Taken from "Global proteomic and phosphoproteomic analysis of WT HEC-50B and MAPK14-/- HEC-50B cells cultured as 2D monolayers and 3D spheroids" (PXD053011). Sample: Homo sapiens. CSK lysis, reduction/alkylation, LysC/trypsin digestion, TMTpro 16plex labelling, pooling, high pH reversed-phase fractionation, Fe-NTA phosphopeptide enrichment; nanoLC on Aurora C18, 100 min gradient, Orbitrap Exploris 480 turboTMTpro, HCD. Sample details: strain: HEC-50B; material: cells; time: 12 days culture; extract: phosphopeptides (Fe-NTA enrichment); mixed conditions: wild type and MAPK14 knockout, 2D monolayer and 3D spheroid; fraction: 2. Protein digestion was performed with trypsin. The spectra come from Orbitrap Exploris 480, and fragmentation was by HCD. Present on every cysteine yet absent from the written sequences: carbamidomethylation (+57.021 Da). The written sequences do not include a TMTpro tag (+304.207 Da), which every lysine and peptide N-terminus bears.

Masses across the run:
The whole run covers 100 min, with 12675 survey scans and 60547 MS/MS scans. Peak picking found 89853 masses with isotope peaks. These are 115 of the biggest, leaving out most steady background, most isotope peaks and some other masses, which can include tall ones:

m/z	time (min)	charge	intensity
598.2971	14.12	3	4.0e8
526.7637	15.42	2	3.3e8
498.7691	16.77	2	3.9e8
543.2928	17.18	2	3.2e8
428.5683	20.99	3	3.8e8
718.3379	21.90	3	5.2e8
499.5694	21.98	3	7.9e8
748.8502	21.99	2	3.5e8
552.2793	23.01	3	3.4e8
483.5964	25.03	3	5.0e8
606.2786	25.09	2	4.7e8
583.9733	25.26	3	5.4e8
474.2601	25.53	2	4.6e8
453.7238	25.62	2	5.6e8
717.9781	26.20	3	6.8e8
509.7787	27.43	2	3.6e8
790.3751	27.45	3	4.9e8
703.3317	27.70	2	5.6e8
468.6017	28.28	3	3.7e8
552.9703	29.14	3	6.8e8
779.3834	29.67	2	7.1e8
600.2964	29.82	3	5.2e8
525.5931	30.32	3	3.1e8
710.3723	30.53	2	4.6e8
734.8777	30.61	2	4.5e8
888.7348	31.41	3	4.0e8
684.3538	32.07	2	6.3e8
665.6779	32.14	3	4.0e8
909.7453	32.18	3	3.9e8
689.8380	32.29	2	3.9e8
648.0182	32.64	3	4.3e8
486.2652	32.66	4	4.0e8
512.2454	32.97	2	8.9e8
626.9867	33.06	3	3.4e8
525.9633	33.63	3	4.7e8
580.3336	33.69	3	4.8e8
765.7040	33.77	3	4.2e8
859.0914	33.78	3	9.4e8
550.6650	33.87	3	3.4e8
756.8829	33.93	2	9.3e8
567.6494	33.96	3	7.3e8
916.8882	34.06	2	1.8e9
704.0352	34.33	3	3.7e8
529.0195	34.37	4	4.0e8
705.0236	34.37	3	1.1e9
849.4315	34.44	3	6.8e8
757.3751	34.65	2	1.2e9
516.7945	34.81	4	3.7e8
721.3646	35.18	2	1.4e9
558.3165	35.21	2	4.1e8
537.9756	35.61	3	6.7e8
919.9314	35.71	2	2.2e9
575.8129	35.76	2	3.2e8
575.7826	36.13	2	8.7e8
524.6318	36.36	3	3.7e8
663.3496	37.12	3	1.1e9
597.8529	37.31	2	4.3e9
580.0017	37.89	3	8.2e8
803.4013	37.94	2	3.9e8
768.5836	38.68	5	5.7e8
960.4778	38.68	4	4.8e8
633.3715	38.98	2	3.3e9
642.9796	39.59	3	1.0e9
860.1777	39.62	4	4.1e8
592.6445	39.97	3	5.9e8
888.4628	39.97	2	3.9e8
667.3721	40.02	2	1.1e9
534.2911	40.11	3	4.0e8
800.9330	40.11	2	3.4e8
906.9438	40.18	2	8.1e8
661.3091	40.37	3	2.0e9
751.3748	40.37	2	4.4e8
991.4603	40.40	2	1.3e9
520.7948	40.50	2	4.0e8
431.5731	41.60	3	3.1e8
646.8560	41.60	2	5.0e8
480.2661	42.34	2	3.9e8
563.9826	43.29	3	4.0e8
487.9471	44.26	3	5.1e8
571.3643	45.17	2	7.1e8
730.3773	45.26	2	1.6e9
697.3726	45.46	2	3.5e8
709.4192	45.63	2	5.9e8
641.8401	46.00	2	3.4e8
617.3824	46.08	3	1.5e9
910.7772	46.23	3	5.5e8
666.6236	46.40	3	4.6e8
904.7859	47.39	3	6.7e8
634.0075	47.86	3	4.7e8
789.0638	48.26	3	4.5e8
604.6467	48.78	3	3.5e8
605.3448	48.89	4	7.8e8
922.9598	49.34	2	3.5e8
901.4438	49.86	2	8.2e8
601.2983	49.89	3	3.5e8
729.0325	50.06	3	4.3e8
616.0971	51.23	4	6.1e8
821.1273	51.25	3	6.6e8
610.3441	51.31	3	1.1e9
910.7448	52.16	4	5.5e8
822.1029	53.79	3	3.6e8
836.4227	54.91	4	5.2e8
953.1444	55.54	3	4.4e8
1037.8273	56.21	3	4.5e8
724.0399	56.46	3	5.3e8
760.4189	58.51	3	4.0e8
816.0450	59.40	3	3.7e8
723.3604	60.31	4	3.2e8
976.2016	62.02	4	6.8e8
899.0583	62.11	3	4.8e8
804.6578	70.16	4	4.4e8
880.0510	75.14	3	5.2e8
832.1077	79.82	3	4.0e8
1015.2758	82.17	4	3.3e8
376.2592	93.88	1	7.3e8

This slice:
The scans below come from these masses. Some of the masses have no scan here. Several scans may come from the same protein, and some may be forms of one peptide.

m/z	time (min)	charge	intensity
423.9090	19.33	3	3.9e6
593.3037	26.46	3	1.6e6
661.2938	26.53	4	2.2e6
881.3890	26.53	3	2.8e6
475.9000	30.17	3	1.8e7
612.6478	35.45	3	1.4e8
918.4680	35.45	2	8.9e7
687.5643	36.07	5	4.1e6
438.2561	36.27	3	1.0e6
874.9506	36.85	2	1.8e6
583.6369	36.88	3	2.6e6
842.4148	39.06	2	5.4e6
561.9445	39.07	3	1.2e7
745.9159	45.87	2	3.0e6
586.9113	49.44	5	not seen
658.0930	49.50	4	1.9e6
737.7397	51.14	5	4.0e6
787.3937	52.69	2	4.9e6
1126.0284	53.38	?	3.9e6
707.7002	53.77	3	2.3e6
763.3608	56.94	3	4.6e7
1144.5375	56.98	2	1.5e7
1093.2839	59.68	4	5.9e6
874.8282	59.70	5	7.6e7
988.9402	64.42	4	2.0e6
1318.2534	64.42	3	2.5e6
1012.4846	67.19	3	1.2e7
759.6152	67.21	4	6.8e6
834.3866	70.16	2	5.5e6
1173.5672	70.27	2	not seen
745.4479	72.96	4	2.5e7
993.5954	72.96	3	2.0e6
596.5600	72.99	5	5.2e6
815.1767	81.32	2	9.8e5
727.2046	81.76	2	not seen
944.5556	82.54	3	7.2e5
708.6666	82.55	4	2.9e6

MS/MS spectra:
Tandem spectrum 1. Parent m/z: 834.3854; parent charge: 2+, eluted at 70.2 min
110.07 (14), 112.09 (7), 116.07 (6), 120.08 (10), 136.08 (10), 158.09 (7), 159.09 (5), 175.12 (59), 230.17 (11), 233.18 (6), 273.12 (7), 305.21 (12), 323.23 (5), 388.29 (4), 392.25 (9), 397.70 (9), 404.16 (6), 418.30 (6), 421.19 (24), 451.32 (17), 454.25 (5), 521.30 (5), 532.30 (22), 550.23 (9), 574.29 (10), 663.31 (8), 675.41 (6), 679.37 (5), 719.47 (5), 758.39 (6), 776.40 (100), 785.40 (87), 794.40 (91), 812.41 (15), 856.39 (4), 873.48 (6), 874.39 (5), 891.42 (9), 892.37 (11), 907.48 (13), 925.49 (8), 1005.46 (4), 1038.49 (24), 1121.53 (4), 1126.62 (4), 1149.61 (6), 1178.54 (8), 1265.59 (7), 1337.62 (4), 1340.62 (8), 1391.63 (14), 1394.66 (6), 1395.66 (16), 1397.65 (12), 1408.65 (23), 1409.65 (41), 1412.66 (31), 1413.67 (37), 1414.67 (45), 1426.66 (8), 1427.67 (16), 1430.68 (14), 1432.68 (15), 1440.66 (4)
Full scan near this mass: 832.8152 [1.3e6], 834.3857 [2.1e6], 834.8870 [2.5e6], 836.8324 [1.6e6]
Proposed sequence: SGT(+79.97)FDLLEMDR
Confidence: 0.99
Runners-up: none in contention
Source protein: 4'-phosphopantetheine phosphatase (PANK4, Q9NVE7)
Fragment matches:
immonium R-NH3: 112.09
immonium F: 120.08
y1-NH3: 158.09
y1: 175.12
y2-NH3: 273.12
intact tag: 305.21
b1: 392.25
y3-NH3: 404.16
y3: 421.19
b3-H3PO4: 532.30
y4: 550.23
y5: 663.31
b4-H3PO4: 679.37
y6-H2O: 758.39
y6: 776.40
prec-H3PO4^2+: 785.40
b5-H3PO4: 794.40
y7-NH3: 874.39
y7: 891.42
b5: 892.37
b6-H3PO4: 907.48
b6: 1005.46
y8: 1038.49
y9-H3PO4: 1121.53
b8-H3PO4: 1149.61
y10-H3PO4: 1178.54

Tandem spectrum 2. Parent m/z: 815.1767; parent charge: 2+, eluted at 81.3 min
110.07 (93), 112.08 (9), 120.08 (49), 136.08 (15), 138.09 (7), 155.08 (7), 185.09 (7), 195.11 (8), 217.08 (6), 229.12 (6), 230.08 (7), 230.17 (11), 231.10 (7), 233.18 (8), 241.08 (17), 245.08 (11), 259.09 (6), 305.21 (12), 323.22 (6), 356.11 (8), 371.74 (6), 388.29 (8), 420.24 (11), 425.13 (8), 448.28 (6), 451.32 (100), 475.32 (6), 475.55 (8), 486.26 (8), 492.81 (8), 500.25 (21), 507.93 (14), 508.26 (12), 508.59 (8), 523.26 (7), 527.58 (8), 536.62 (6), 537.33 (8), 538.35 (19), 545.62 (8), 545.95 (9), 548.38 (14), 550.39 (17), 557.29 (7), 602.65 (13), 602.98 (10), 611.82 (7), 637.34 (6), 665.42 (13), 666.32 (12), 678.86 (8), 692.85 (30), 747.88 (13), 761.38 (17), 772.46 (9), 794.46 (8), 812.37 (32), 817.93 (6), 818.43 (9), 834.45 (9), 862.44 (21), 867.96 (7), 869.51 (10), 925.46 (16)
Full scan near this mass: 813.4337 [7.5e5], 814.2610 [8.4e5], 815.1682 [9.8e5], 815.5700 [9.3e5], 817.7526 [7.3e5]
Proposed sequence: no peptide assigned

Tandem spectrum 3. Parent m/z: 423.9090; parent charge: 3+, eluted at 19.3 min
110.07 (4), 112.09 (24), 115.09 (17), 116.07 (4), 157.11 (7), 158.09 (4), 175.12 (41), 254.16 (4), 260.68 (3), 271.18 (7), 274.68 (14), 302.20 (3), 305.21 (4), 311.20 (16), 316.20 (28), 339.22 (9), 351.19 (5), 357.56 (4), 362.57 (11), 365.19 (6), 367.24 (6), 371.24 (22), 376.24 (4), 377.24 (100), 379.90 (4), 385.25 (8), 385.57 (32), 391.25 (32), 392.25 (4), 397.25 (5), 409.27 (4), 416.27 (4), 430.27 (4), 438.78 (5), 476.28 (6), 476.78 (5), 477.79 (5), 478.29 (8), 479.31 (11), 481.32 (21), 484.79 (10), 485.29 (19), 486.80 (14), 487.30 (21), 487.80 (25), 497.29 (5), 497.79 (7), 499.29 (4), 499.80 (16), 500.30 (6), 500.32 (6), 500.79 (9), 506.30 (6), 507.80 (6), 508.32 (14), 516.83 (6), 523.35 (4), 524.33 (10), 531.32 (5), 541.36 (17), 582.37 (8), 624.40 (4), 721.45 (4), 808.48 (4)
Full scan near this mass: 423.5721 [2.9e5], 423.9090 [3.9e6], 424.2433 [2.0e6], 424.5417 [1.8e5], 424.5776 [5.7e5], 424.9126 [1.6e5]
Proposed sequence: SRT(+79.97)PLRR
Confidence: 0.90
Runners-up: none in contention
Source protein: Protein SON (SON, P18583)
Fragment matches:
immonium R-NH3: 112.09
y1-H2O: 157.11
y1-NH3: 158.09
y1: 175.12
y4^2+: 271.18
b2^2+: 274.68
intact tag: 305.21
b3-H3PO4^2+: 316.20
b3^2+: 365.19
internal PLR: 367.24
prec-H3PO4^3+: 391.25
b1: 392.25
y4-H2O: 523.35
y4-NH3: 524.33
b2-NH3: 531.32
y4: 541.36
y5-H3PO4: 624.40

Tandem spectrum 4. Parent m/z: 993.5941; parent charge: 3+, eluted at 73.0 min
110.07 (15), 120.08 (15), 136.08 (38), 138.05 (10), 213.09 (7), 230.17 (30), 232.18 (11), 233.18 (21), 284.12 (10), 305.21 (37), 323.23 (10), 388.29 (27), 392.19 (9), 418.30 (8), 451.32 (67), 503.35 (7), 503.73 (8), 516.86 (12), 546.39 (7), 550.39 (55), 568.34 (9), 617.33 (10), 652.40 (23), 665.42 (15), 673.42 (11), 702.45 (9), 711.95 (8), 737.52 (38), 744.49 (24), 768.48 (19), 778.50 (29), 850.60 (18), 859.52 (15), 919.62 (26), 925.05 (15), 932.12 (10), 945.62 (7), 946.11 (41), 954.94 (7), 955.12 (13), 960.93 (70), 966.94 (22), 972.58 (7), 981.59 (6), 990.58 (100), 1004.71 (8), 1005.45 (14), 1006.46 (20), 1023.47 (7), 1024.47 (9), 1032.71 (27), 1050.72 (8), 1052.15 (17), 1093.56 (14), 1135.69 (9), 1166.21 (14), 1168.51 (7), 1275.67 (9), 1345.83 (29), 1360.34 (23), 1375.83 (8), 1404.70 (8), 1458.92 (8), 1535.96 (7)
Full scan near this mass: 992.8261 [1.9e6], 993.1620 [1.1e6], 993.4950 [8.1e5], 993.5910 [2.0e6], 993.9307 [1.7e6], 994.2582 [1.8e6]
Proposed sequence: KLS(+79.97)LPTDLKPDLDVK
Confidence: 0.99
Runners-up: none in contention
Source protein: Syntaxin-binding protein 5 (STXBP5, Q5T5C0)
Fragment matches:
internal PD: 213.09
intact tag: 305.21
y1: 451.32
b4-H3PO4^2+: 516.86
internal LK: 546.39
y2: 550.39
y3: 665.42
b7-H3PO4^2+: 673.42
y7^2+: 711.95
b1: 737.52
y8^2+: 768.48
y4: 778.50
b2: 850.60
internal PTDLK: 859.52
b3-H3PO4: 919.62
y11^2+: 925.05
b9-H3PO4^2+: 946.11
prec-H3PO4^3+: 960.93
y6-H2O: 972.58
y12^2+: 981.59
y6: 990.58
b4-H3PO4: 1032.71
b11-H3PO4^2+: 1052.15
b13-H3PO4^2+: 1166.21
b7-H3PO4: 1345.83
b8-H3PO4: 1458.92
y8: 1535.96

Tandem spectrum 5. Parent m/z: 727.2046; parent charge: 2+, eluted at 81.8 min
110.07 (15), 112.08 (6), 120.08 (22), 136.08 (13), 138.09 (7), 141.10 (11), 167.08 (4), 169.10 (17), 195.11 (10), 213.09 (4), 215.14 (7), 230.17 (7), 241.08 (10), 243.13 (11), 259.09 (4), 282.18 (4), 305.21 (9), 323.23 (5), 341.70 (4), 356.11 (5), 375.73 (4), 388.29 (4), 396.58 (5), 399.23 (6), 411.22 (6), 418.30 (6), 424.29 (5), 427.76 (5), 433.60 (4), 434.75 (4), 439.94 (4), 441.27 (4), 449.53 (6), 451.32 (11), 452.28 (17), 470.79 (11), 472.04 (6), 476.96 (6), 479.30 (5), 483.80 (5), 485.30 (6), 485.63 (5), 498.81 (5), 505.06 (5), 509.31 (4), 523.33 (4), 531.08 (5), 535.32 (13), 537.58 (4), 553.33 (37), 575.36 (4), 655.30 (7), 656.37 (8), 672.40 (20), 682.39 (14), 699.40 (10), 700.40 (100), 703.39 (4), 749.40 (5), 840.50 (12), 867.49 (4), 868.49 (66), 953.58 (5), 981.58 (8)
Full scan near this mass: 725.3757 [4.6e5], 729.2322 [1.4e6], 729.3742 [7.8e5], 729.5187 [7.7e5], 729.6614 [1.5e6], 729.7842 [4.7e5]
Proposed sequence: unidentified

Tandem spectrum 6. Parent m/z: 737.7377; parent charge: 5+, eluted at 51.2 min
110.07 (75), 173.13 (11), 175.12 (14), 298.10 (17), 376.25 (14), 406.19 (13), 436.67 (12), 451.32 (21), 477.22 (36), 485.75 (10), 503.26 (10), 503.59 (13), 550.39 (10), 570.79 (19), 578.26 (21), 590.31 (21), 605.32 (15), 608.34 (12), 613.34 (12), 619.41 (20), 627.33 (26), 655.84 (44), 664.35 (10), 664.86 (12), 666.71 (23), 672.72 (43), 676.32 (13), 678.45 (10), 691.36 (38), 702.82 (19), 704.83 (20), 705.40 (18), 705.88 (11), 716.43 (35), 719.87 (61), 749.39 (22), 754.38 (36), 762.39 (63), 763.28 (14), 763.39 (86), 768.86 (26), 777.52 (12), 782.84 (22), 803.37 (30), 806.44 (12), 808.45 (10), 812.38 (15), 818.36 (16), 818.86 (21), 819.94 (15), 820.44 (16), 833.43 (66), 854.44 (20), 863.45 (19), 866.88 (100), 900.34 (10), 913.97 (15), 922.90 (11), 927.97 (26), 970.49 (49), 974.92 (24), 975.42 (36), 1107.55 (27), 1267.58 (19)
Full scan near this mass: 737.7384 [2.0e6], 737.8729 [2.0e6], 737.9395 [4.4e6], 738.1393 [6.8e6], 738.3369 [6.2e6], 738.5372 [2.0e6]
Proposed sequence: AYS(+79.97)FDRNLGQSLSEPACHCHHAATIAACR
Confidence: 0.99
Runners-up: none in contention
Source protein: Puratrophin-1 (PLEKHG4, Q58EX7)
Fragment matches:
immonium H: 110.07
y1: 175.12
internal CH: 298.10
b1: 376.25
y3: 406.19
y4: 477.22
y9^2+: 485.75
b7-H3PO4^2+: 570.79
y15^3+: 578.26
y5: 590.31
b3-H3PO4: 608.34
b8-H3PO4^2+: 627.33
b9-H3PO4^2+: 655.84
b8^2+: 676.32
y6: 691.36
y12^2+: 702.82
b9^2+: 704.83
b10-H3PO4^2+: 719.87
y7: 762.39
internal PACHCH: 763.28
b11-H3PO4^2+: 763.39
b10^2+: 768.86
y13^2+: 782.84
b11-H2O^2+: 803.37
b11^2+: 812.38
y14^2+: 818.36
y14^2+ isotope: 818.86
b12-H3PO4^2+: 819.94
b12-H3PO4^2+ isotope: 820.44
y8: 833.43
b13-H3PO4^2+: 863.45
y15^2+: 866.88
y16-NH3^2+: 922.90
b14-H3PO4^2+: 927.97
y9: 970.49
y17^2+: 974.92
y17^2+ isotope: 975.42
y10: 1107.55
y11: 1267.58

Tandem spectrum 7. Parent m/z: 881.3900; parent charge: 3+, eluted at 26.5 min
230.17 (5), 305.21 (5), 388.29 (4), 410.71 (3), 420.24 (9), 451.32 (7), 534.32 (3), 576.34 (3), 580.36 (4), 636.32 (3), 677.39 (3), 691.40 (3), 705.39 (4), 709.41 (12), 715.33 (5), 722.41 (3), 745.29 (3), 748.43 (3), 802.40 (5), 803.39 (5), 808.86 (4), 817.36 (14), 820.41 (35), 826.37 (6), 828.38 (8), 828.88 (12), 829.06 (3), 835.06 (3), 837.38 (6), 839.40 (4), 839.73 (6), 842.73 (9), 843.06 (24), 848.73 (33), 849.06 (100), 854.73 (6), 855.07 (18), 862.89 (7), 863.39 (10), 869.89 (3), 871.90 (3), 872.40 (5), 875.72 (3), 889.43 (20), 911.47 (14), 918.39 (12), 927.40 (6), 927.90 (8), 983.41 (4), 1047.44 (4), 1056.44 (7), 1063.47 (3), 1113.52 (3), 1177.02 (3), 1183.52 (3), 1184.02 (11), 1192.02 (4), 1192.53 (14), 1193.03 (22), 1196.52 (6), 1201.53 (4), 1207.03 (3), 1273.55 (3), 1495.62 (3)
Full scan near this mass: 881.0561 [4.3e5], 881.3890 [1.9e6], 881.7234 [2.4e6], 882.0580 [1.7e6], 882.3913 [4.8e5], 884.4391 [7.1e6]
Proposed sequence: DREDS(+79.97)PERCSDSDEEK
Confidence: 0.99
Runners-up: none in contention
Source protein: Clathrin interactor 1 (CLINT1, Q14677)
Fragment matches:
intact tag: 305.21
b4^2+: 410.71
b1: 420.24
y1: 451.32
b2: 576.34
y2: 580.36
b8-H3PO4^2+: 636.32
a3: 677.39
y3-H2O: 691.40
b3: 705.39
y3: 709.41
y9^2+: 715.33
internal PERCSD: 745.29
b4-H2O: 802.40
b4-NH3: 803.39
b11-H3PO4^2+: 817.36
b4: 820.41
y11^2+: 828.38
y11^2+ isotope: 828.88
prec-H3PO4^3+: 848.73
y12-H3PO4^2+: 862.89
y12-H3PO4^2+ isotope: 863.39
prec-NH3^3+: 875.72
b5-H3PO4: 889.43
y5: 911.47
b13-H3PO4^2+: 918.39
b15-H3PO4^2+: 1047.44
y7: 1113.52
y8: 1273.55

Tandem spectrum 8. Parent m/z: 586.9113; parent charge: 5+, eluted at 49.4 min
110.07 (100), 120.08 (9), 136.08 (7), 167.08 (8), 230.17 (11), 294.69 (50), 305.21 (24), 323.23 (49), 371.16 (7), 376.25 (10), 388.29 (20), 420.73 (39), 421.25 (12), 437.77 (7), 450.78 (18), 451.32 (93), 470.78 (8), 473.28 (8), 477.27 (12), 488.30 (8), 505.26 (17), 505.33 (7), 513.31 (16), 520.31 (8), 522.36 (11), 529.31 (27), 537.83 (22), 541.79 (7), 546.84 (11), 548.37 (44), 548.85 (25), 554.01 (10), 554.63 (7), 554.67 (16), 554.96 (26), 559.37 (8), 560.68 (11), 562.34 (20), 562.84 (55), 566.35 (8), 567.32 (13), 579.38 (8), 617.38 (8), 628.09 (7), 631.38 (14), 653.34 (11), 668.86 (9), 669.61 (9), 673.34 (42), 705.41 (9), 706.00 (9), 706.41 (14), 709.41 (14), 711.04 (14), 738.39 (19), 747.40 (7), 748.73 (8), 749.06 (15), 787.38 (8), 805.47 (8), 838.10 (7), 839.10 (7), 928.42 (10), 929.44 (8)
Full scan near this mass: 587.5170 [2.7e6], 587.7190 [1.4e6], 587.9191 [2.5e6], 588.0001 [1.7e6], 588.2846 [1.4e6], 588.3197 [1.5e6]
Proposed sequence: no peptide assigned

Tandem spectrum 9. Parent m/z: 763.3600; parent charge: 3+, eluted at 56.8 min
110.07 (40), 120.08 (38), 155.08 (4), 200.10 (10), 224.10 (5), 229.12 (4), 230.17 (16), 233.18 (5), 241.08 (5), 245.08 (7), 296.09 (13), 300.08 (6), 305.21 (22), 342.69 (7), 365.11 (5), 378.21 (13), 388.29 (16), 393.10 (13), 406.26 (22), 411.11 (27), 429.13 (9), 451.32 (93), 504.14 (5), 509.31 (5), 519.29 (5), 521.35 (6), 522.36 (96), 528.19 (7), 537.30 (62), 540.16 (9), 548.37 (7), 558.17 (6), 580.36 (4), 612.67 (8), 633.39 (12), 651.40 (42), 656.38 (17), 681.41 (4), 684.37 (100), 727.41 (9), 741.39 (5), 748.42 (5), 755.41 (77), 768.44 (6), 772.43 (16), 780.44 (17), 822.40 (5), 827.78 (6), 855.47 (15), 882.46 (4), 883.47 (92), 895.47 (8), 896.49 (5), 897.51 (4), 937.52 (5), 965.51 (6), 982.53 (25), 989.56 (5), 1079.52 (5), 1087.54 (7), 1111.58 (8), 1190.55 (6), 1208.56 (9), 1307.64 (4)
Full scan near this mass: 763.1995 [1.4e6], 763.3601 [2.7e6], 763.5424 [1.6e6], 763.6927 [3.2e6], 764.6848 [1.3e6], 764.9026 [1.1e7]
Proposed sequence: TMFAQVES(+79.97)DDEEAK
Confidence: 0.99
Runners-up: none in contention
Source protein: WD repeat-containing protein 70 (WDR70, Q9NW82)
Fragment matches:
immonium F: 120.08
internal AQ: 200.10
internal VE: 229.12
internal DE: 245.08
intact tag: 305.21
b1: 406.26
y1: 451.32
a2: 509.31
b2-H2O: 519.29
y2: 522.36
b2: 537.30
y3-H2O: 633.39
y3: 651.40
a3: 656.38
b3: 684.37
a4: 727.41
b4: 755.41
y4: 780.44
a5: 855.47
b5: 883.47
y5: 895.47
b6-NH3: 965.51
b6: 982.53
y7-H3PO4: 1079.52
b7: 1111.58
y8-H3PO4: 1208.56

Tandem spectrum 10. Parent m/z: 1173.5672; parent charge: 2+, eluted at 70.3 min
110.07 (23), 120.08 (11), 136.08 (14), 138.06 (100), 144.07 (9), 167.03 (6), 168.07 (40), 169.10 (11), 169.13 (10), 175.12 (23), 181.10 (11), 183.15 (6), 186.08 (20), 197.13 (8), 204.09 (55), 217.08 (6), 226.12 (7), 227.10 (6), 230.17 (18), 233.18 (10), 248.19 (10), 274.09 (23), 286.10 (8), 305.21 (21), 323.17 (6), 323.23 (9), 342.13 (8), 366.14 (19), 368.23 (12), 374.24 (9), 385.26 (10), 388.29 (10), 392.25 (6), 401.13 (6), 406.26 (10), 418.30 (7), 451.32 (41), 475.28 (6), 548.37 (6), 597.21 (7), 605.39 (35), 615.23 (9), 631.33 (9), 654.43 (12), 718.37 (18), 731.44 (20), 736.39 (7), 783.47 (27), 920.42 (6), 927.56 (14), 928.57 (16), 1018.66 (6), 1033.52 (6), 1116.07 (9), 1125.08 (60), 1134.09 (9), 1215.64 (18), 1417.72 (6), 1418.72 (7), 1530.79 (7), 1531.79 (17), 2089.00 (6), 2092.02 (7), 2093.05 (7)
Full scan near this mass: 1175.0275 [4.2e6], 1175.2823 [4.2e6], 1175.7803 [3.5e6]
Proposed sequence: ST(+79.97)QDLSDVSMDEVGIPLR
Confidence: 0.60
Runners-up: S(+79.97)TQDLSDVSMDEVGIPLR (0.35)
Source protein: Isoform 4 of Sorbin and SH3 domain-containing protein 1 (SORBS1, Q9BX66-4) (or a close relative)
Fragment matches, taking the likeliest candidate:
y1: 175.12
intact tag: 305.21
y3-NH3: 368.23
y3: 385.26
b1: 392.25
b2-H3PO4: 475.28
y6: 654.43
b4-H3PO4: 718.37
y7: 783.47
b7-H3PO4: 1033.52
y11: 1215.64
y14: 1530.79

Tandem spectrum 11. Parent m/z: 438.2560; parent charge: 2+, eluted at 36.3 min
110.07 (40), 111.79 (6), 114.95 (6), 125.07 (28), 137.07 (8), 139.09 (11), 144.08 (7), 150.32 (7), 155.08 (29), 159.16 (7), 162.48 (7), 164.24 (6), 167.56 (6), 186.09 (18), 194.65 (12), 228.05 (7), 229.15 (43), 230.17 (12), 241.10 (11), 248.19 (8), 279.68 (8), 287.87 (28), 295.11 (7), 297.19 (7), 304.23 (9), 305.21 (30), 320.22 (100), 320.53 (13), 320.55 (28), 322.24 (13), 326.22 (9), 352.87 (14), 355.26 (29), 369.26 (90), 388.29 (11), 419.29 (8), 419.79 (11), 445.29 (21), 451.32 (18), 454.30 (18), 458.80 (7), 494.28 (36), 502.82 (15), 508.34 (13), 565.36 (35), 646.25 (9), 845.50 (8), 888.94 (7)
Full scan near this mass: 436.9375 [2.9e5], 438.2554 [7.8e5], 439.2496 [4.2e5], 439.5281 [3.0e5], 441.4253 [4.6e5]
Proposed sequence: not identified

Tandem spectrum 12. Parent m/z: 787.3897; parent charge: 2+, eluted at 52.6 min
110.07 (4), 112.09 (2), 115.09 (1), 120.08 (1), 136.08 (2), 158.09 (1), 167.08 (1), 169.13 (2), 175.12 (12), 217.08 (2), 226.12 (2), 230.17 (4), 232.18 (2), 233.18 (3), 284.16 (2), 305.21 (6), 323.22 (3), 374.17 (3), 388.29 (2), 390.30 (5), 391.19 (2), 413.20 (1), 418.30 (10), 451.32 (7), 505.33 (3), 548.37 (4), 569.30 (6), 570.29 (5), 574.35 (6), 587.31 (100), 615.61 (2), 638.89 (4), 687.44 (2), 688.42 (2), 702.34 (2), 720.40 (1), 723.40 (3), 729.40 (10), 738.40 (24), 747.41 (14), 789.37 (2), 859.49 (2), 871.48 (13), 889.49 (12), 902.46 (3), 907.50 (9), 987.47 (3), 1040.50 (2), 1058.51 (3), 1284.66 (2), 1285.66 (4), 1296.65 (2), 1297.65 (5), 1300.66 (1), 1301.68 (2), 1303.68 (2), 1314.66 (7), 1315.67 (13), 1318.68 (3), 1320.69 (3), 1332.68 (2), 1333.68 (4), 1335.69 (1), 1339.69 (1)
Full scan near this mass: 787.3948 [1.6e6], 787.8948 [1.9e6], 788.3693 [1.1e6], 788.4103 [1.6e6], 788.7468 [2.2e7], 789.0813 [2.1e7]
Proposed sequence: LSS(+79.97)LSDPVSER
Confidence: 0.90
Runners-up: none in contention
Source protein: Isoform 4 of Sorbin and SH3 domain-containing protein 1 (SORBS1, Q9BX66-4) (or a close relative)
Fragment matches:
immonium R-NH3: 112.09
y1-NH3: 158.09
y1: 175.12
internal SE: 217.08
internal PVS: 284.16
intact tag: 305.21
y3-NH3: 374.17
a1: 390.30
y3: 391.19
internal LSDP: 413.20
b1: 418.30
b2: 505.33
y5-H2O: 569.30
y5-NH3: 570.29
b3-H3PO4: 574.35
y5: 587.31
b4-H3PO4: 687.44
y6: 702.34
prec-H3PO4^2+: 738.40
y7: 789.37
b6-H3PO4: 889.49
y8: 902.46
b6: 987.47
y10-H3PO4: 1058.51

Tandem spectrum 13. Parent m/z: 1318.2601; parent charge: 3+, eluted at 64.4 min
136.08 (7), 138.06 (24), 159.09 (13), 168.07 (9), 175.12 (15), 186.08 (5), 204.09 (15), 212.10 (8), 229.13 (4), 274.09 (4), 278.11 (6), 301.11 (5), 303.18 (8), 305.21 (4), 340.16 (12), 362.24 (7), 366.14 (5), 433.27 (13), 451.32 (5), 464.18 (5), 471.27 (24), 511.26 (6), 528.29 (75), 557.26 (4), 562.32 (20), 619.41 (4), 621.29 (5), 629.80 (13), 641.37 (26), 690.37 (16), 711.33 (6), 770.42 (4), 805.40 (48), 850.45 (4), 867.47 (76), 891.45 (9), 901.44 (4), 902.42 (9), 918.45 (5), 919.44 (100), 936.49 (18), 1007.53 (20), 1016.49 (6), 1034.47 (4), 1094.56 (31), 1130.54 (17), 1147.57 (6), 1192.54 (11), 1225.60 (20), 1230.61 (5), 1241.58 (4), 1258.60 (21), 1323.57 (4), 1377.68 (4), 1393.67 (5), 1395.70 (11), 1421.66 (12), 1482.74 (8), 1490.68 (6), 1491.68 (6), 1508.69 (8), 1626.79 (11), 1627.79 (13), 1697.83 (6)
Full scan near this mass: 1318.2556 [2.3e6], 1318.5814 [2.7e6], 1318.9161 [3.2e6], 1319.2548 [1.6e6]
Proposed sequence: GAEQDNPNQYSWGENYAGSSGLMSAS(+79.97)PELGPAQR
Confidence: 0.90
Runners-up: none in contention
Source protein: 4'-phosphopantetheine phosphatase (PANK4, Q9NVE7)
Fragment matches:
immonium Y: 136.08
immonium W: 159.09
y1: 175.12
internal NP: 212.10
internal NY: 278.11
internal GEN: 301.11
y2: 303.18
intact tag: 305.21
internal PNQ: 340.16
b1: 362.24
b2: 433.27
internal GENY: 464.18
y4: 471.27
y5-NH3: 511.26
y5: 528.29
b3: 562.32
y6: 641.37
b4: 690.37
y7: 770.42
b5: 805.40
y8-NH3: 850.45
y8: 867.47
a6: 891.45
b6-NH3: 902.42
b6: 919.44
y9-H3PO4: 936.49
y10-H3PO4: 1007.53
b7: 1016.49
y9: 1034.47
y11-H3PO4: 1094.56
b8: 1130.54
y11: 1192.54
y12-H3PO4: 1225.60
a9: 1230.61
b9-NH3: 1241.58
b9: 1258.60
y12: 1323.57
a10: 1393.67
y14-H3PO4: 1395.70
b10: 1421.66
y15-H3PO4: 1482.74
b11-H2O: 1490.68
b11-NH3: 1491.68
b11: 1508.69
y17-H3PO4: 1626.79
y17-H3PO4 isotope: 1627.79
y18-H3PO4: 1697.83

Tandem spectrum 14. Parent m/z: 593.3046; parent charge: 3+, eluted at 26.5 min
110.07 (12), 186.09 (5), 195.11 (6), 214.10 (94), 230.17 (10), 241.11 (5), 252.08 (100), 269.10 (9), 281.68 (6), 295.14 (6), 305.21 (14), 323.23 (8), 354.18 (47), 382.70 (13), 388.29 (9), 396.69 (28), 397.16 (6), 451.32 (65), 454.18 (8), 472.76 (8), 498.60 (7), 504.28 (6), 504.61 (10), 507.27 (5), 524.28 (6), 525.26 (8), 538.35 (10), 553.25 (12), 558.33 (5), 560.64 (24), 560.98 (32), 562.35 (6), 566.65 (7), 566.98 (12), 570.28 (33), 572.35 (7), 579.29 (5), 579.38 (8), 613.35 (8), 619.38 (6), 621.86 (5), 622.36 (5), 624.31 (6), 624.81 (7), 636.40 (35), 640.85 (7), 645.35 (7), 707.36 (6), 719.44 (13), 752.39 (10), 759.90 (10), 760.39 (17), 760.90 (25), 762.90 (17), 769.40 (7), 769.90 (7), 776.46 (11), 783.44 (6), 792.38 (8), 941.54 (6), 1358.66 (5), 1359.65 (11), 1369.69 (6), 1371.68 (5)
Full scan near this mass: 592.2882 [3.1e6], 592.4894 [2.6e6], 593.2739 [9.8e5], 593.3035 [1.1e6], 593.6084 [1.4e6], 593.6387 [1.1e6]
Proposed sequence: RQPEES(+79.97)ESK
Confidence: 0.85
Runners-up: something unlisted (0.15)
Source protein: Protein SON (SON, P18583)
Fragment matches:
intact tag: 305.21
y1: 451.32
b5^2+: 472.76
b6-H3PO4^2+: 507.27
y2: 538.35
prec-H3PO4^3+: 560.64
prec-H3PO4^3+ isotope: 560.98
b2-NH3: 572.35

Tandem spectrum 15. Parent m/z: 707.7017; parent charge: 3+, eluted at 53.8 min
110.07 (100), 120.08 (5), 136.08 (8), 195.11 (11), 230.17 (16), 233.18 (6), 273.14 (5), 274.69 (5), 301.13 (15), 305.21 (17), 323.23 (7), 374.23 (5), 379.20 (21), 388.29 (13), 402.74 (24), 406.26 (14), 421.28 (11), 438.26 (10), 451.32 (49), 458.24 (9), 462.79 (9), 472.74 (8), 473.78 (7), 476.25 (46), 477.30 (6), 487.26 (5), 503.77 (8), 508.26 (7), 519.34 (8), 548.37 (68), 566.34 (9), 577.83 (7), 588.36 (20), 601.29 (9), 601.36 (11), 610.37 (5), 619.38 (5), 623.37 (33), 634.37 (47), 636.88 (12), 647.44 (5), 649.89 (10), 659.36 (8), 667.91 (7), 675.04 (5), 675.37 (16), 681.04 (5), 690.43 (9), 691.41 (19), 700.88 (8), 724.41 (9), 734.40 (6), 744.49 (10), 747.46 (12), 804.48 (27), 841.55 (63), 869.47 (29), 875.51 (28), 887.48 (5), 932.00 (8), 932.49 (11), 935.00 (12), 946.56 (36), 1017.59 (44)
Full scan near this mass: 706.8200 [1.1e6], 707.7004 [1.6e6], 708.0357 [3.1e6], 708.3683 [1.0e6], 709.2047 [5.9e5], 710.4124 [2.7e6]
Proposed sequence: TIDLGAAAHYT(+79.97)GDK
Confidence: 0.98
Runners-up: none in contention
Source protein: Clathrin interactor 1 (CLINT1, Q14677)
Fragment matches:
immonium H: 110.07
immonium Y: 136.08
internal HY-CO: 273.14
internal HY: 301.13
intact tag: 305.21
b1: 406.26
y1: 451.32
y6-H3PO4^2+: 503.77
b2: 519.34
y2: 566.34
b9^2+: 577.83
y3: 623.37
b3: 634.37
b10^2+: 659.36
prec-H3PO4^3+: 675.04
b11-H3PO4^2+: 700.88
b4: 747.46
b5: 804.48
y5-H3PO4: 869.47
b6: 875.51
b7: 946.56
b8: 1017.59

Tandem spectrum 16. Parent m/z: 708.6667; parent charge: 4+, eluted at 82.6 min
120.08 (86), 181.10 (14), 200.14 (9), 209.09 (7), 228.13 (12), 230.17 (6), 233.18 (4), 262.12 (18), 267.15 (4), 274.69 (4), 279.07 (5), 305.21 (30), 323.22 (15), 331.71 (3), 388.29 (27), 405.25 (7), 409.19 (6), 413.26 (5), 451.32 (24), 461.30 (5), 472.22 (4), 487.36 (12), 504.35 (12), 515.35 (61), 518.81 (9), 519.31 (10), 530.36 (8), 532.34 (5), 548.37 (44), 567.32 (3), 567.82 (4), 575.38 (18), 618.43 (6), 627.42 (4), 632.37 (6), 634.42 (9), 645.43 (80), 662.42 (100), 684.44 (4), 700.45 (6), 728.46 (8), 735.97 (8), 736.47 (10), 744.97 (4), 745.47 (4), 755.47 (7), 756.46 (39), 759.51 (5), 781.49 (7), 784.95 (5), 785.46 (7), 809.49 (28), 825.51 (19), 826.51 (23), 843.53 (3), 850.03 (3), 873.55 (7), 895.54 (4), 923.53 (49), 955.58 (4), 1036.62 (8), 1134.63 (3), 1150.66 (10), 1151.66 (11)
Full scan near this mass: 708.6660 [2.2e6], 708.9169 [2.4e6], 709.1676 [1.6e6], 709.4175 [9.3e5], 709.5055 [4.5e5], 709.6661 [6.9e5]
Proposed sequence: PIFFNLNIAAAKPT(+79.97)PPK
Confidence: 0.99
Runners-up: none in contention
Source protein: Protein SON (SON, P18583)
Fragment matches:
immonium F: 120.08
internal NL-CO: 200.14
internal NL: 228.13
internal FN: 262.12
y2^2+: 274.69
internal PT(+79.97): 279.07
intact tag: 305.21
y3^2+: 323.22
internal FFN: 409.19
y5-H3PO4^2+: 413.26
y1: 451.32
a2: 487.36
internal AK: 504.35
b2: 515.35
y2-H2O: 530.36
y2: 548.37
internal AAK: 575.38
y3-H2O: 627.42
a3: 634.42
y3: 645.43
b3: 662.42
y8-H3PO4^2+: 700.45
y4-H3PO4: 728.46
y9-H3PO4^2+: 735.97
y9-H3PO4^2+ isotope: 736.47
a4: 781.49
y9^2+: 784.95
y9^2+ isotope: 785.46
b4: 809.49
y5-H3PO4: 825.51
a5: 895.54
b5: 923.53
b6: 1036.62
b7: 1150.66
b7 isotope: 1151.66

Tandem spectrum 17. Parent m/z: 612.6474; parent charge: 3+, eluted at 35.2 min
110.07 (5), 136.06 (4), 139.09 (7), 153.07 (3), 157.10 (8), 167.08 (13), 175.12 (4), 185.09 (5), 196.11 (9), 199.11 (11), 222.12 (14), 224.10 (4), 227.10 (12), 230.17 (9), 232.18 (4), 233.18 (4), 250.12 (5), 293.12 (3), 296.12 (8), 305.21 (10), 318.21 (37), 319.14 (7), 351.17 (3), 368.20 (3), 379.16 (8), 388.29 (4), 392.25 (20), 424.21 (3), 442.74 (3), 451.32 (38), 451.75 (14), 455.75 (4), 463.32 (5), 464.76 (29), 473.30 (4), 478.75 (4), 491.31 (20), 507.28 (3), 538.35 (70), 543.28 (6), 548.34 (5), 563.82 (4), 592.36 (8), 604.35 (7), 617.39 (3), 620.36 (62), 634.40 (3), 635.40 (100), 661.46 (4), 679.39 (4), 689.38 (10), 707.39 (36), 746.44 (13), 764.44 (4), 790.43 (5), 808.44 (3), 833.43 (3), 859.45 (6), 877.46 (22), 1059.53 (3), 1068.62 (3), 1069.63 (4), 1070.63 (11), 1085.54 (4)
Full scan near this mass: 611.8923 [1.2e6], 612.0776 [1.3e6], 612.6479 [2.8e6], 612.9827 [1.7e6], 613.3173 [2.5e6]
Proposed sequence: SVESTS(+79.97)PEPSK
Confidence: 0.99
Runners-up: none in contention
Source protein: Protein SON (SON, P18583)
Fragment matches:
internal PS-CO: 157.10
internal PS-H2O: 167.08
internal PS: 185.09
internal PE-CO: 199.11
internal PE: 227.10
intact tag: 305.21
y3^2+: 318.21
b1: 392.25
y1: 451.32
a2: 463.32
b2-H2O: 473.30
b2: 491.31
y2: 538.35
a3: 592.36
y3-H2O: 617.39
b3: 620.36
y3: 635.40
a4: 679.39
b4-H2O: 689.38
b4: 707.39
y4-H2O: 746.44
y4: 764.44
b5-H2O: 790.43
b5: 808.44
b6-H3PO4: 877.46

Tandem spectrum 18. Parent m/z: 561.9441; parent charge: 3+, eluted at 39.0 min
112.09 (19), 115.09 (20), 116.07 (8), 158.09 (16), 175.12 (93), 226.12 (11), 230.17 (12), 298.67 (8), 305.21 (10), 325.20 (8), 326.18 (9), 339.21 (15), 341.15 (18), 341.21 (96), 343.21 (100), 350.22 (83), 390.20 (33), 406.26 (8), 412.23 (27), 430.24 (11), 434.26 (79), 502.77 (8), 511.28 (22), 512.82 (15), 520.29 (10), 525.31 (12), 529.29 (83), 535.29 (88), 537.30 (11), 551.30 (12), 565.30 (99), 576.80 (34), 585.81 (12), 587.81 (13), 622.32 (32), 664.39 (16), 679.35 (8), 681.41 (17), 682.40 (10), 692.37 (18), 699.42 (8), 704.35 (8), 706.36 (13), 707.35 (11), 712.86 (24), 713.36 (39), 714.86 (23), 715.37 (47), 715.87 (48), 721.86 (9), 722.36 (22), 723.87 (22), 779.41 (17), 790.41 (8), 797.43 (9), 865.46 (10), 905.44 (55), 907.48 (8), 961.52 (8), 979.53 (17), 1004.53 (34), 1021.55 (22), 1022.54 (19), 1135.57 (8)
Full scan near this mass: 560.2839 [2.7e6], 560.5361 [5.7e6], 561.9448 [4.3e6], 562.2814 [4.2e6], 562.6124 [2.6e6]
Proposed sequence: EMPQDLRS(+79.97)PAR
Confidence: 0.99
Runners-up: none in contention
Source protein: Small glutamine-rich tetratricopeptide repeat-containing protein alpha (SGTA, O43765)
Fragment matches:
immonium R-NH3: 112.09
y1-NH3: 158.09
y1: 175.12
internal PQ: 226.12
intact tag: 305.21
y3-H2O: 325.20
y3-NH3: 326.18
internal PQD: 341.15
y6-H3PO4^2+: 341.21
y3: 343.21
y6^2+: 390.20
a1: 406.26
y4-H3PO4: 412.23
b1: 434.26
y9-H3PO4^2+: 511.28
prec-H3PO4^3+: 529.29
a2: 537.30
b2: 565.30
y10-H3PO4^2+: 576.80
b7^2+: 587.81
b8-H3PO4^2+: 622.32
y6-H3PO4: 681.41
b4: 790.41
b5: 905.44
y9-H3PO4: 1021.55

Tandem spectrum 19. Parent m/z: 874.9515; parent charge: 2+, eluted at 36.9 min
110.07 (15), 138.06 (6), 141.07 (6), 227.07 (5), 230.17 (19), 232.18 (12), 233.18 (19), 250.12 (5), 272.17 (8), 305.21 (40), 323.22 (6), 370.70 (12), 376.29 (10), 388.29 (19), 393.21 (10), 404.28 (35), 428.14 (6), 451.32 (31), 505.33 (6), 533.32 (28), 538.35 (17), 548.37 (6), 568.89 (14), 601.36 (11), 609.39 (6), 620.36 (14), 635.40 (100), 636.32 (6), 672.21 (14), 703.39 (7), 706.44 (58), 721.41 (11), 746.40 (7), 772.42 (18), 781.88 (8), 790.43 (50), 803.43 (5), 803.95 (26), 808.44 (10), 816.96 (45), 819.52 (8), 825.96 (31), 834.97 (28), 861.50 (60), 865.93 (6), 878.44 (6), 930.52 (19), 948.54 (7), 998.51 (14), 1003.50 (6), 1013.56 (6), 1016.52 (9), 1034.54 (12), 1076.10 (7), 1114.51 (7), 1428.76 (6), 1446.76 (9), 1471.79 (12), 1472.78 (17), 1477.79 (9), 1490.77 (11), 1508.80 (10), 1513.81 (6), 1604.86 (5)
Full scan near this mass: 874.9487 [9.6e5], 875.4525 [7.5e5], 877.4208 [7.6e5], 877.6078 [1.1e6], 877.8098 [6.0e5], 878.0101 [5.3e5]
Relative to scan 17, this peptide measures about 87.03 Da lighter. The peaks in common include that scan's y1, y2 and y3. Shifted by that mass: that scan's b2 to 404.28 (b1 here), b3 to 533.32 (b2 here), b4 to 620.36 (b3 here), b5 to 721.41 (b4 here).
Proposed sequence: VESTS(+79.97)PEPSK
Confidence: 0.98
Runners-up: none in contention
Source protein: Protein SON (SON, P18583)
Fragment matches:
intact tag: 305.21
a1: 376.29
b1: 404.28
y1: 451.32
a2: 505.33
b2: 533.32
y2: 538.35
b3: 620.36
y3: 635.40
b4-H2O: 703.39
b4: 721.41
b5-H3PO4: 790.43
prec-H3PO4^2+: 825.96
y5: 861.50
y6-H3PO4: 930.52
b7-H3PO4: 1016.52
b7: 1114.51

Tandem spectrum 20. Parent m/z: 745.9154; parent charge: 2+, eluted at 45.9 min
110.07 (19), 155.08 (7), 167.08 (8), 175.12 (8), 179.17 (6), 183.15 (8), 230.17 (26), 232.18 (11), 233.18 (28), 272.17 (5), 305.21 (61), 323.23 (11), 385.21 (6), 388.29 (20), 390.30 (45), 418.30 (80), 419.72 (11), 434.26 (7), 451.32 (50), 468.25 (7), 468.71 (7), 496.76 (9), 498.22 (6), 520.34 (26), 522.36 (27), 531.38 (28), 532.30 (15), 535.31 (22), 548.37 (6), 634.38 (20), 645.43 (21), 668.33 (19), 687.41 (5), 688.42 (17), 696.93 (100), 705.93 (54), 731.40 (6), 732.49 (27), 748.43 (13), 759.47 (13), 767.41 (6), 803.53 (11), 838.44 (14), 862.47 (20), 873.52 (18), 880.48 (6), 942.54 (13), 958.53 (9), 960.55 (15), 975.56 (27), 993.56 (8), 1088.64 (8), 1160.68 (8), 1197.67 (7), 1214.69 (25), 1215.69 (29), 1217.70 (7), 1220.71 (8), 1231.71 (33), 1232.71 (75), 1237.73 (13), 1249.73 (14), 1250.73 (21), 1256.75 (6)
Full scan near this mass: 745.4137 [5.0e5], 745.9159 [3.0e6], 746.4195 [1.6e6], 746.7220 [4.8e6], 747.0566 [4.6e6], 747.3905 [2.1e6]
Proposed sequence: ILNNNS(+79.97)K
Confidence: 0.99
Runners-up: none in contention
Source protein: 2'-5'-oligoadenylate synthase 2 (OAS2, P29728)
Fragment matches:
intact tag: 305.21
a1: 390.30
b1: 418.30
y1: 451.32
y2-H3PO4: 520.34
b2: 531.38
y3-H3PO4: 634.38
b3: 645.43
prec-H3PO4^2+: 696.93
y4-H3PO4: 748.43
b4: 759.47
y5-H3PO4: 862.47
b5: 873.52
b6-H3PO4: 942.54
y6-H3PO4: 975.56

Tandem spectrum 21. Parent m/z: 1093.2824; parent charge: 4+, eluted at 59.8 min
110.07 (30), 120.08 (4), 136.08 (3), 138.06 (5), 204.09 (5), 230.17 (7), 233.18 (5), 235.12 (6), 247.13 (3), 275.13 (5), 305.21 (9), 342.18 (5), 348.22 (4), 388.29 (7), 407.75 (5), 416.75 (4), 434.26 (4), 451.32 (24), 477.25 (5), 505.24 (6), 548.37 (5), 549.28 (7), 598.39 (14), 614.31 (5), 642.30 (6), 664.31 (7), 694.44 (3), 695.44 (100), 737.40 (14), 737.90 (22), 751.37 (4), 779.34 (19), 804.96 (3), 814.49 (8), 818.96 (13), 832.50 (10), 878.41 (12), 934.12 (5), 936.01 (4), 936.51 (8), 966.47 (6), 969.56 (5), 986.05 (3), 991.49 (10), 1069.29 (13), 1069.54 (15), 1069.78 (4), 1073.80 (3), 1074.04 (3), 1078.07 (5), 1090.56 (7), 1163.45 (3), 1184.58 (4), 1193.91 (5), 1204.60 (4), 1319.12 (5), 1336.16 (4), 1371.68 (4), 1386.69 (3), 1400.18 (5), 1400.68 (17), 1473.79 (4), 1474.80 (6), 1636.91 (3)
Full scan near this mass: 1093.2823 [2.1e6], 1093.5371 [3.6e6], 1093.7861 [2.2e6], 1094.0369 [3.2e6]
Proposed sequence: EDDDVIVNKPHVS(+79.97)DEEEEEPPFYHHPFK
Confidence: 0.99
Runners-up: none in contention
Source protein: Protein SON (SON, P18583)
Fragment matches:
immonium H: 110.07
immonium F: 120.08
immonium Y: 136.08
internal PH: 235.12
internal HH-CO: 247.13
internal HH: 275.13
intact tag: 305.21
internal PPF: 342.18
y3^2+: 348.22
y4^2+: 416.75
b1: 434.26
y1: 451.32
internal PPFY: 505.24
b2: 549.28
y2: 598.39
internal PPFYH: 642.30
b3: 664.31
y3: 695.44
y9^2+: 737.40
y9^2+ isotope: 737.90
b4: 779.34
y4-H2O: 814.49
b9^2+: 818.96
y4: 832.50
b5: 878.41
b11^2+: 936.01
b11^2+ isotope: 936.51
y5: 969.56
b6: 991.49
b7: 1090.56
b8: 1204.60
b19-H3PO4^2+: 1400.18
b19-H3PO4^2+ isotope: 1400.68
y9: 1473.79
y9 isotope: 1474.80
b9: 1636.91

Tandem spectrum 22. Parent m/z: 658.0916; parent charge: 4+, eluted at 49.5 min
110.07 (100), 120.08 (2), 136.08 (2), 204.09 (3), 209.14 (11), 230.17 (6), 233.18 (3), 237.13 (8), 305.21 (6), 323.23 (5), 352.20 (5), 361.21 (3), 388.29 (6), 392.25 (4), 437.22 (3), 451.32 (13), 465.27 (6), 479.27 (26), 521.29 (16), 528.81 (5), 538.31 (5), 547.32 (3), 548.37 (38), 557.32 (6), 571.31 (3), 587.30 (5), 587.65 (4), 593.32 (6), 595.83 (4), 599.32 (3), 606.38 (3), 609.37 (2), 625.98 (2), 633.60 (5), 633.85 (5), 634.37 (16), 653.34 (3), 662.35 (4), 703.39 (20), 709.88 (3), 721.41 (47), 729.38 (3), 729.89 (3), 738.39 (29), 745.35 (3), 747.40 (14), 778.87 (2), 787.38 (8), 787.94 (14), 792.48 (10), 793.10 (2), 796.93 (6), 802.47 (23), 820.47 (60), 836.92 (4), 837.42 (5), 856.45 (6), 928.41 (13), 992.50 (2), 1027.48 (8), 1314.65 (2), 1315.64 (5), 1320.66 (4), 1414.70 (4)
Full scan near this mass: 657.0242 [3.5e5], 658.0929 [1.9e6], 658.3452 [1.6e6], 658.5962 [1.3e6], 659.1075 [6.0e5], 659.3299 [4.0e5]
Proposed sequence: SEISVHVGIDDTSRNS(+79.97)PK
Confidence: 0.75
Runners-up: SEISVHVGIDDTS(+79.97)RNSPK (0.15); SEISVHVGIDDT(+79.97)SRNSPK (0.05)
Source protein: Copper-transporting ATPase 1 (ATP7A, Q04656)
Fragment matches, taking the likeliest candidate:
immonium H: 110.07
internal VH-CO: 209.14
internal VH: 237.13
intact tag: 305.21
b1: 392.25
y1: 451.32
b6^2+: 479.27
b2: 521.29
b7^2+: 528.81
y7-H3PO4^2+: 538.31
y2: 548.37
b8^2+: 557.32
y7^2+: 587.30
y8-H3PO4^2+: 595.83
a3: 606.38
prec-H3PO4^4+: 633.60
prec-H3PO4^4+ isotope: 633.85
b3: 634.37
y9-H3PO4^2+: 653.34
b4-H2O: 703.39
y10-H3PO4^2+: 709.88
b4: 721.41
y11-H3PO4^2+: 738.39
y11-NH3^2+: 778.87
y11^2+: 787.38
a5: 792.48
b5-H2O: 802.47
b5: 820.47
y12^2+: 836.92
y12^2+ isotope: 837.42
y13-H3PO4^2+: 856.45
b16-H3PO4^2+: 992.50

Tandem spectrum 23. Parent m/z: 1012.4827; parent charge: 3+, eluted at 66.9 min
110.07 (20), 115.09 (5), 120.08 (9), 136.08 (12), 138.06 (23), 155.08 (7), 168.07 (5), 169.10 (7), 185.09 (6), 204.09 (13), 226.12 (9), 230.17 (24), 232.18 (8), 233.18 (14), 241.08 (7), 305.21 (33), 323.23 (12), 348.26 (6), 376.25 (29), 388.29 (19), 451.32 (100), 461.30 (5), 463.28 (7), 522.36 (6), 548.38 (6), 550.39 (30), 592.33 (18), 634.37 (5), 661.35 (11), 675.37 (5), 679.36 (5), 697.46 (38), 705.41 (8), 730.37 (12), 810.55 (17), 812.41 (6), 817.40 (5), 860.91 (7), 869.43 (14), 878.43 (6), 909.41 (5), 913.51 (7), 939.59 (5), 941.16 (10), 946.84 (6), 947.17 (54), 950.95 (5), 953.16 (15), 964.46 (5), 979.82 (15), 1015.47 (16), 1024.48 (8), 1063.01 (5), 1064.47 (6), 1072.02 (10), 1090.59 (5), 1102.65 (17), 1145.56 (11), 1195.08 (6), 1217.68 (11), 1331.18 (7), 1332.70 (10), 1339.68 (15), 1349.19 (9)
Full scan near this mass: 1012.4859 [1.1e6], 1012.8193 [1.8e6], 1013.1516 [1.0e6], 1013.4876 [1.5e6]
Proposed sequence: ASESS(+79.97)S(+79.97)EEKDDYEIFVK
Confidence: 0.85
Runners-up: ASES(+79.97)S(+79.97)SEEKDDYEIFVK (0.05); ASES(+79.97)SS(+79.97)EEKDDYEIFVK (0.05)
Source protein: Protein SON (SON, P18583)
Fragment matches, taking the likeliest candidate:
immonium F: 120.08
immonium Y: 136.08
intact tag: 305.21
a1: 348.26
b1: 376.25
y1: 451.32
b2: 463.28
y2: 550.39
b3: 592.33
b4-H2O: 661.35
b4: 679.36
y3: 697.46
y4: 810.55
y5: 939.59
prec-H3PO4^3+: 979.82
b13-H3PO4^2+: 1064.47
y6: 1102.65
y7: 1217.68
y8: 1332.70

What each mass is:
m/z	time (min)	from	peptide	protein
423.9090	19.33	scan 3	SRT(+79.97)PLRR	SON
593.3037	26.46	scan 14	RQPEES(+79.97)ESK	SON
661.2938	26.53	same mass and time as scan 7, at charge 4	DREDS(+79.97)PERCSDSDEEK	CLINT1
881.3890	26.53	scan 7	DREDS(+79.97)PERCSDSDEEK	CLINT1
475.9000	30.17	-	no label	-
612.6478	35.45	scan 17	SVESTS(+79.97)PEPSK	SON
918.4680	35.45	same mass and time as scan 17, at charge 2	SVESTS(+79.97)PEPSK	SON
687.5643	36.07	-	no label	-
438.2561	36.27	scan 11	no label	-
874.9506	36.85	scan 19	VESTS(+79.97)PEPSK	SON
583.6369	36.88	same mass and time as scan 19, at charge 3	VESTS(+79.97)PEPSK	SON
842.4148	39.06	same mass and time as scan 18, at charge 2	EMPQDLRS(+79.97)PAR	SGTA
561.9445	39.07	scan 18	EMPQDLRS(+79.97)PAR	SGTA
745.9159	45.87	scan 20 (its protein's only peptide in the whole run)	ILNNNS(+79.97)K	OAS2 (rests on one peptide)
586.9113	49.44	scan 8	no label	-
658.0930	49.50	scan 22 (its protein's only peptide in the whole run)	SEISVHVGIDDTSRNS(+79.97)PK (site uncertain)	ATP7A (rests on one peptide)
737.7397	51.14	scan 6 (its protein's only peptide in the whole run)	AYS(+79.97)FDRNLGQSLSEPACHCHHAATIAACR	PLEKHG4 (rests on one peptide)
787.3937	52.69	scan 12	LSS(+79.97)LSDPVSER	SORBS1 (or a close relative)
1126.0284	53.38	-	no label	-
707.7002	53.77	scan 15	TIDLGAAAHYT(+79.97)GDK	CLINT1
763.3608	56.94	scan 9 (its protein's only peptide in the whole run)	TMFAQVES(+79.97)DDEEAK	WDR70 (rests on one peptide)
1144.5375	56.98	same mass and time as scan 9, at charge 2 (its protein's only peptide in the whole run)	TMFAQVES(+79.97)DDEEAK	WDR70 (rests on one peptide)
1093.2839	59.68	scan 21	EDDDVIVNKPHVS(+79.97)DEEEEEPPFYHHPFK	SON
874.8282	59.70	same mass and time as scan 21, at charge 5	EDDDVIVNKPHVS(+79.97)DEEEEEPPFYHHPFK	SON
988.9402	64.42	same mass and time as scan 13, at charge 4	GAEQDNPNQYSWGENYAGSSGLMSAS(+79.97)PELGPAQR	PANK4
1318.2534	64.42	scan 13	GAEQDNPNQYSWGENYAGSSGLMSAS(+79.97)PELGPAQR	PANK4
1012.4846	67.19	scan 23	ASESS(+79.97)S(+79.97)EEKDDYEIFVK (site uncertain)	SON
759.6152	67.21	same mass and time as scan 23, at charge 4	ASESS(+79.97)S(+79.97)EEKDDYEIFVK (site uncertain)	SON
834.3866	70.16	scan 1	SGT(+79.97)FDLLEMDR	PANK4
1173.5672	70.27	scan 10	ST(+79.97)QDLSDVSMDEVGIPLR (site uncertain)	SORBS1 (or a close relative)
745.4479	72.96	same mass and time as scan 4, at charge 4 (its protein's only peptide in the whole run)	KLS(+79.97)LPTDLKPDLDVK	STXBP5 (rests on one peptide)
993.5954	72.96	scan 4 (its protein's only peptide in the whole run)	KLS(+79.97)LPTDLKPDLDVK	STXBP5 (rests on one peptide)
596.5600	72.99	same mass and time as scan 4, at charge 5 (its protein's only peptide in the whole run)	KLS(+79.97)LPTDLKPDLDVK	STXBP5 (rests on one peptide)
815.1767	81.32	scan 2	no label	-
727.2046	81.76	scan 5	no label	-
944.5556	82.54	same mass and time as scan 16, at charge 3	PIFFNLNIAAAKPT(+79.97)PPK	SON
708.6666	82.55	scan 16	PIFFNLNIAAAKPT(+79.97)PPK	SON

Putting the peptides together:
- Scans 1 and 13: 2 peptides of 4'-phosphopantetheine phosphatase (PANK4, Q9NVE7). These scans cover residues 368-401 and 404-414 of its 773 residues.
- Scans 3, 14, 16, 17, 19, 21 and 23: 7 peptides of Protein SON (SON, P18583). These scans cover residues 131-139, 278-288, 1779-1795, 2020-2026, 2117-2144 and 2150-2166 of its 2426 residues.
- Scans 7 and 15: 2 peptides of Clathrin interactor 1 (CLINT1, Q14677). These scans cover residues 223-238 and 284-297 of its 625 residues.
- Scans 10 and 12: 2 peptides of Isoform 4 of Sorbin and SH3 domain-containing protein 1 (SORBS1, Q9BX66-4). These scans cover residues 160-170 and 205-222 of its 684 residues. Each could also come from a close relative.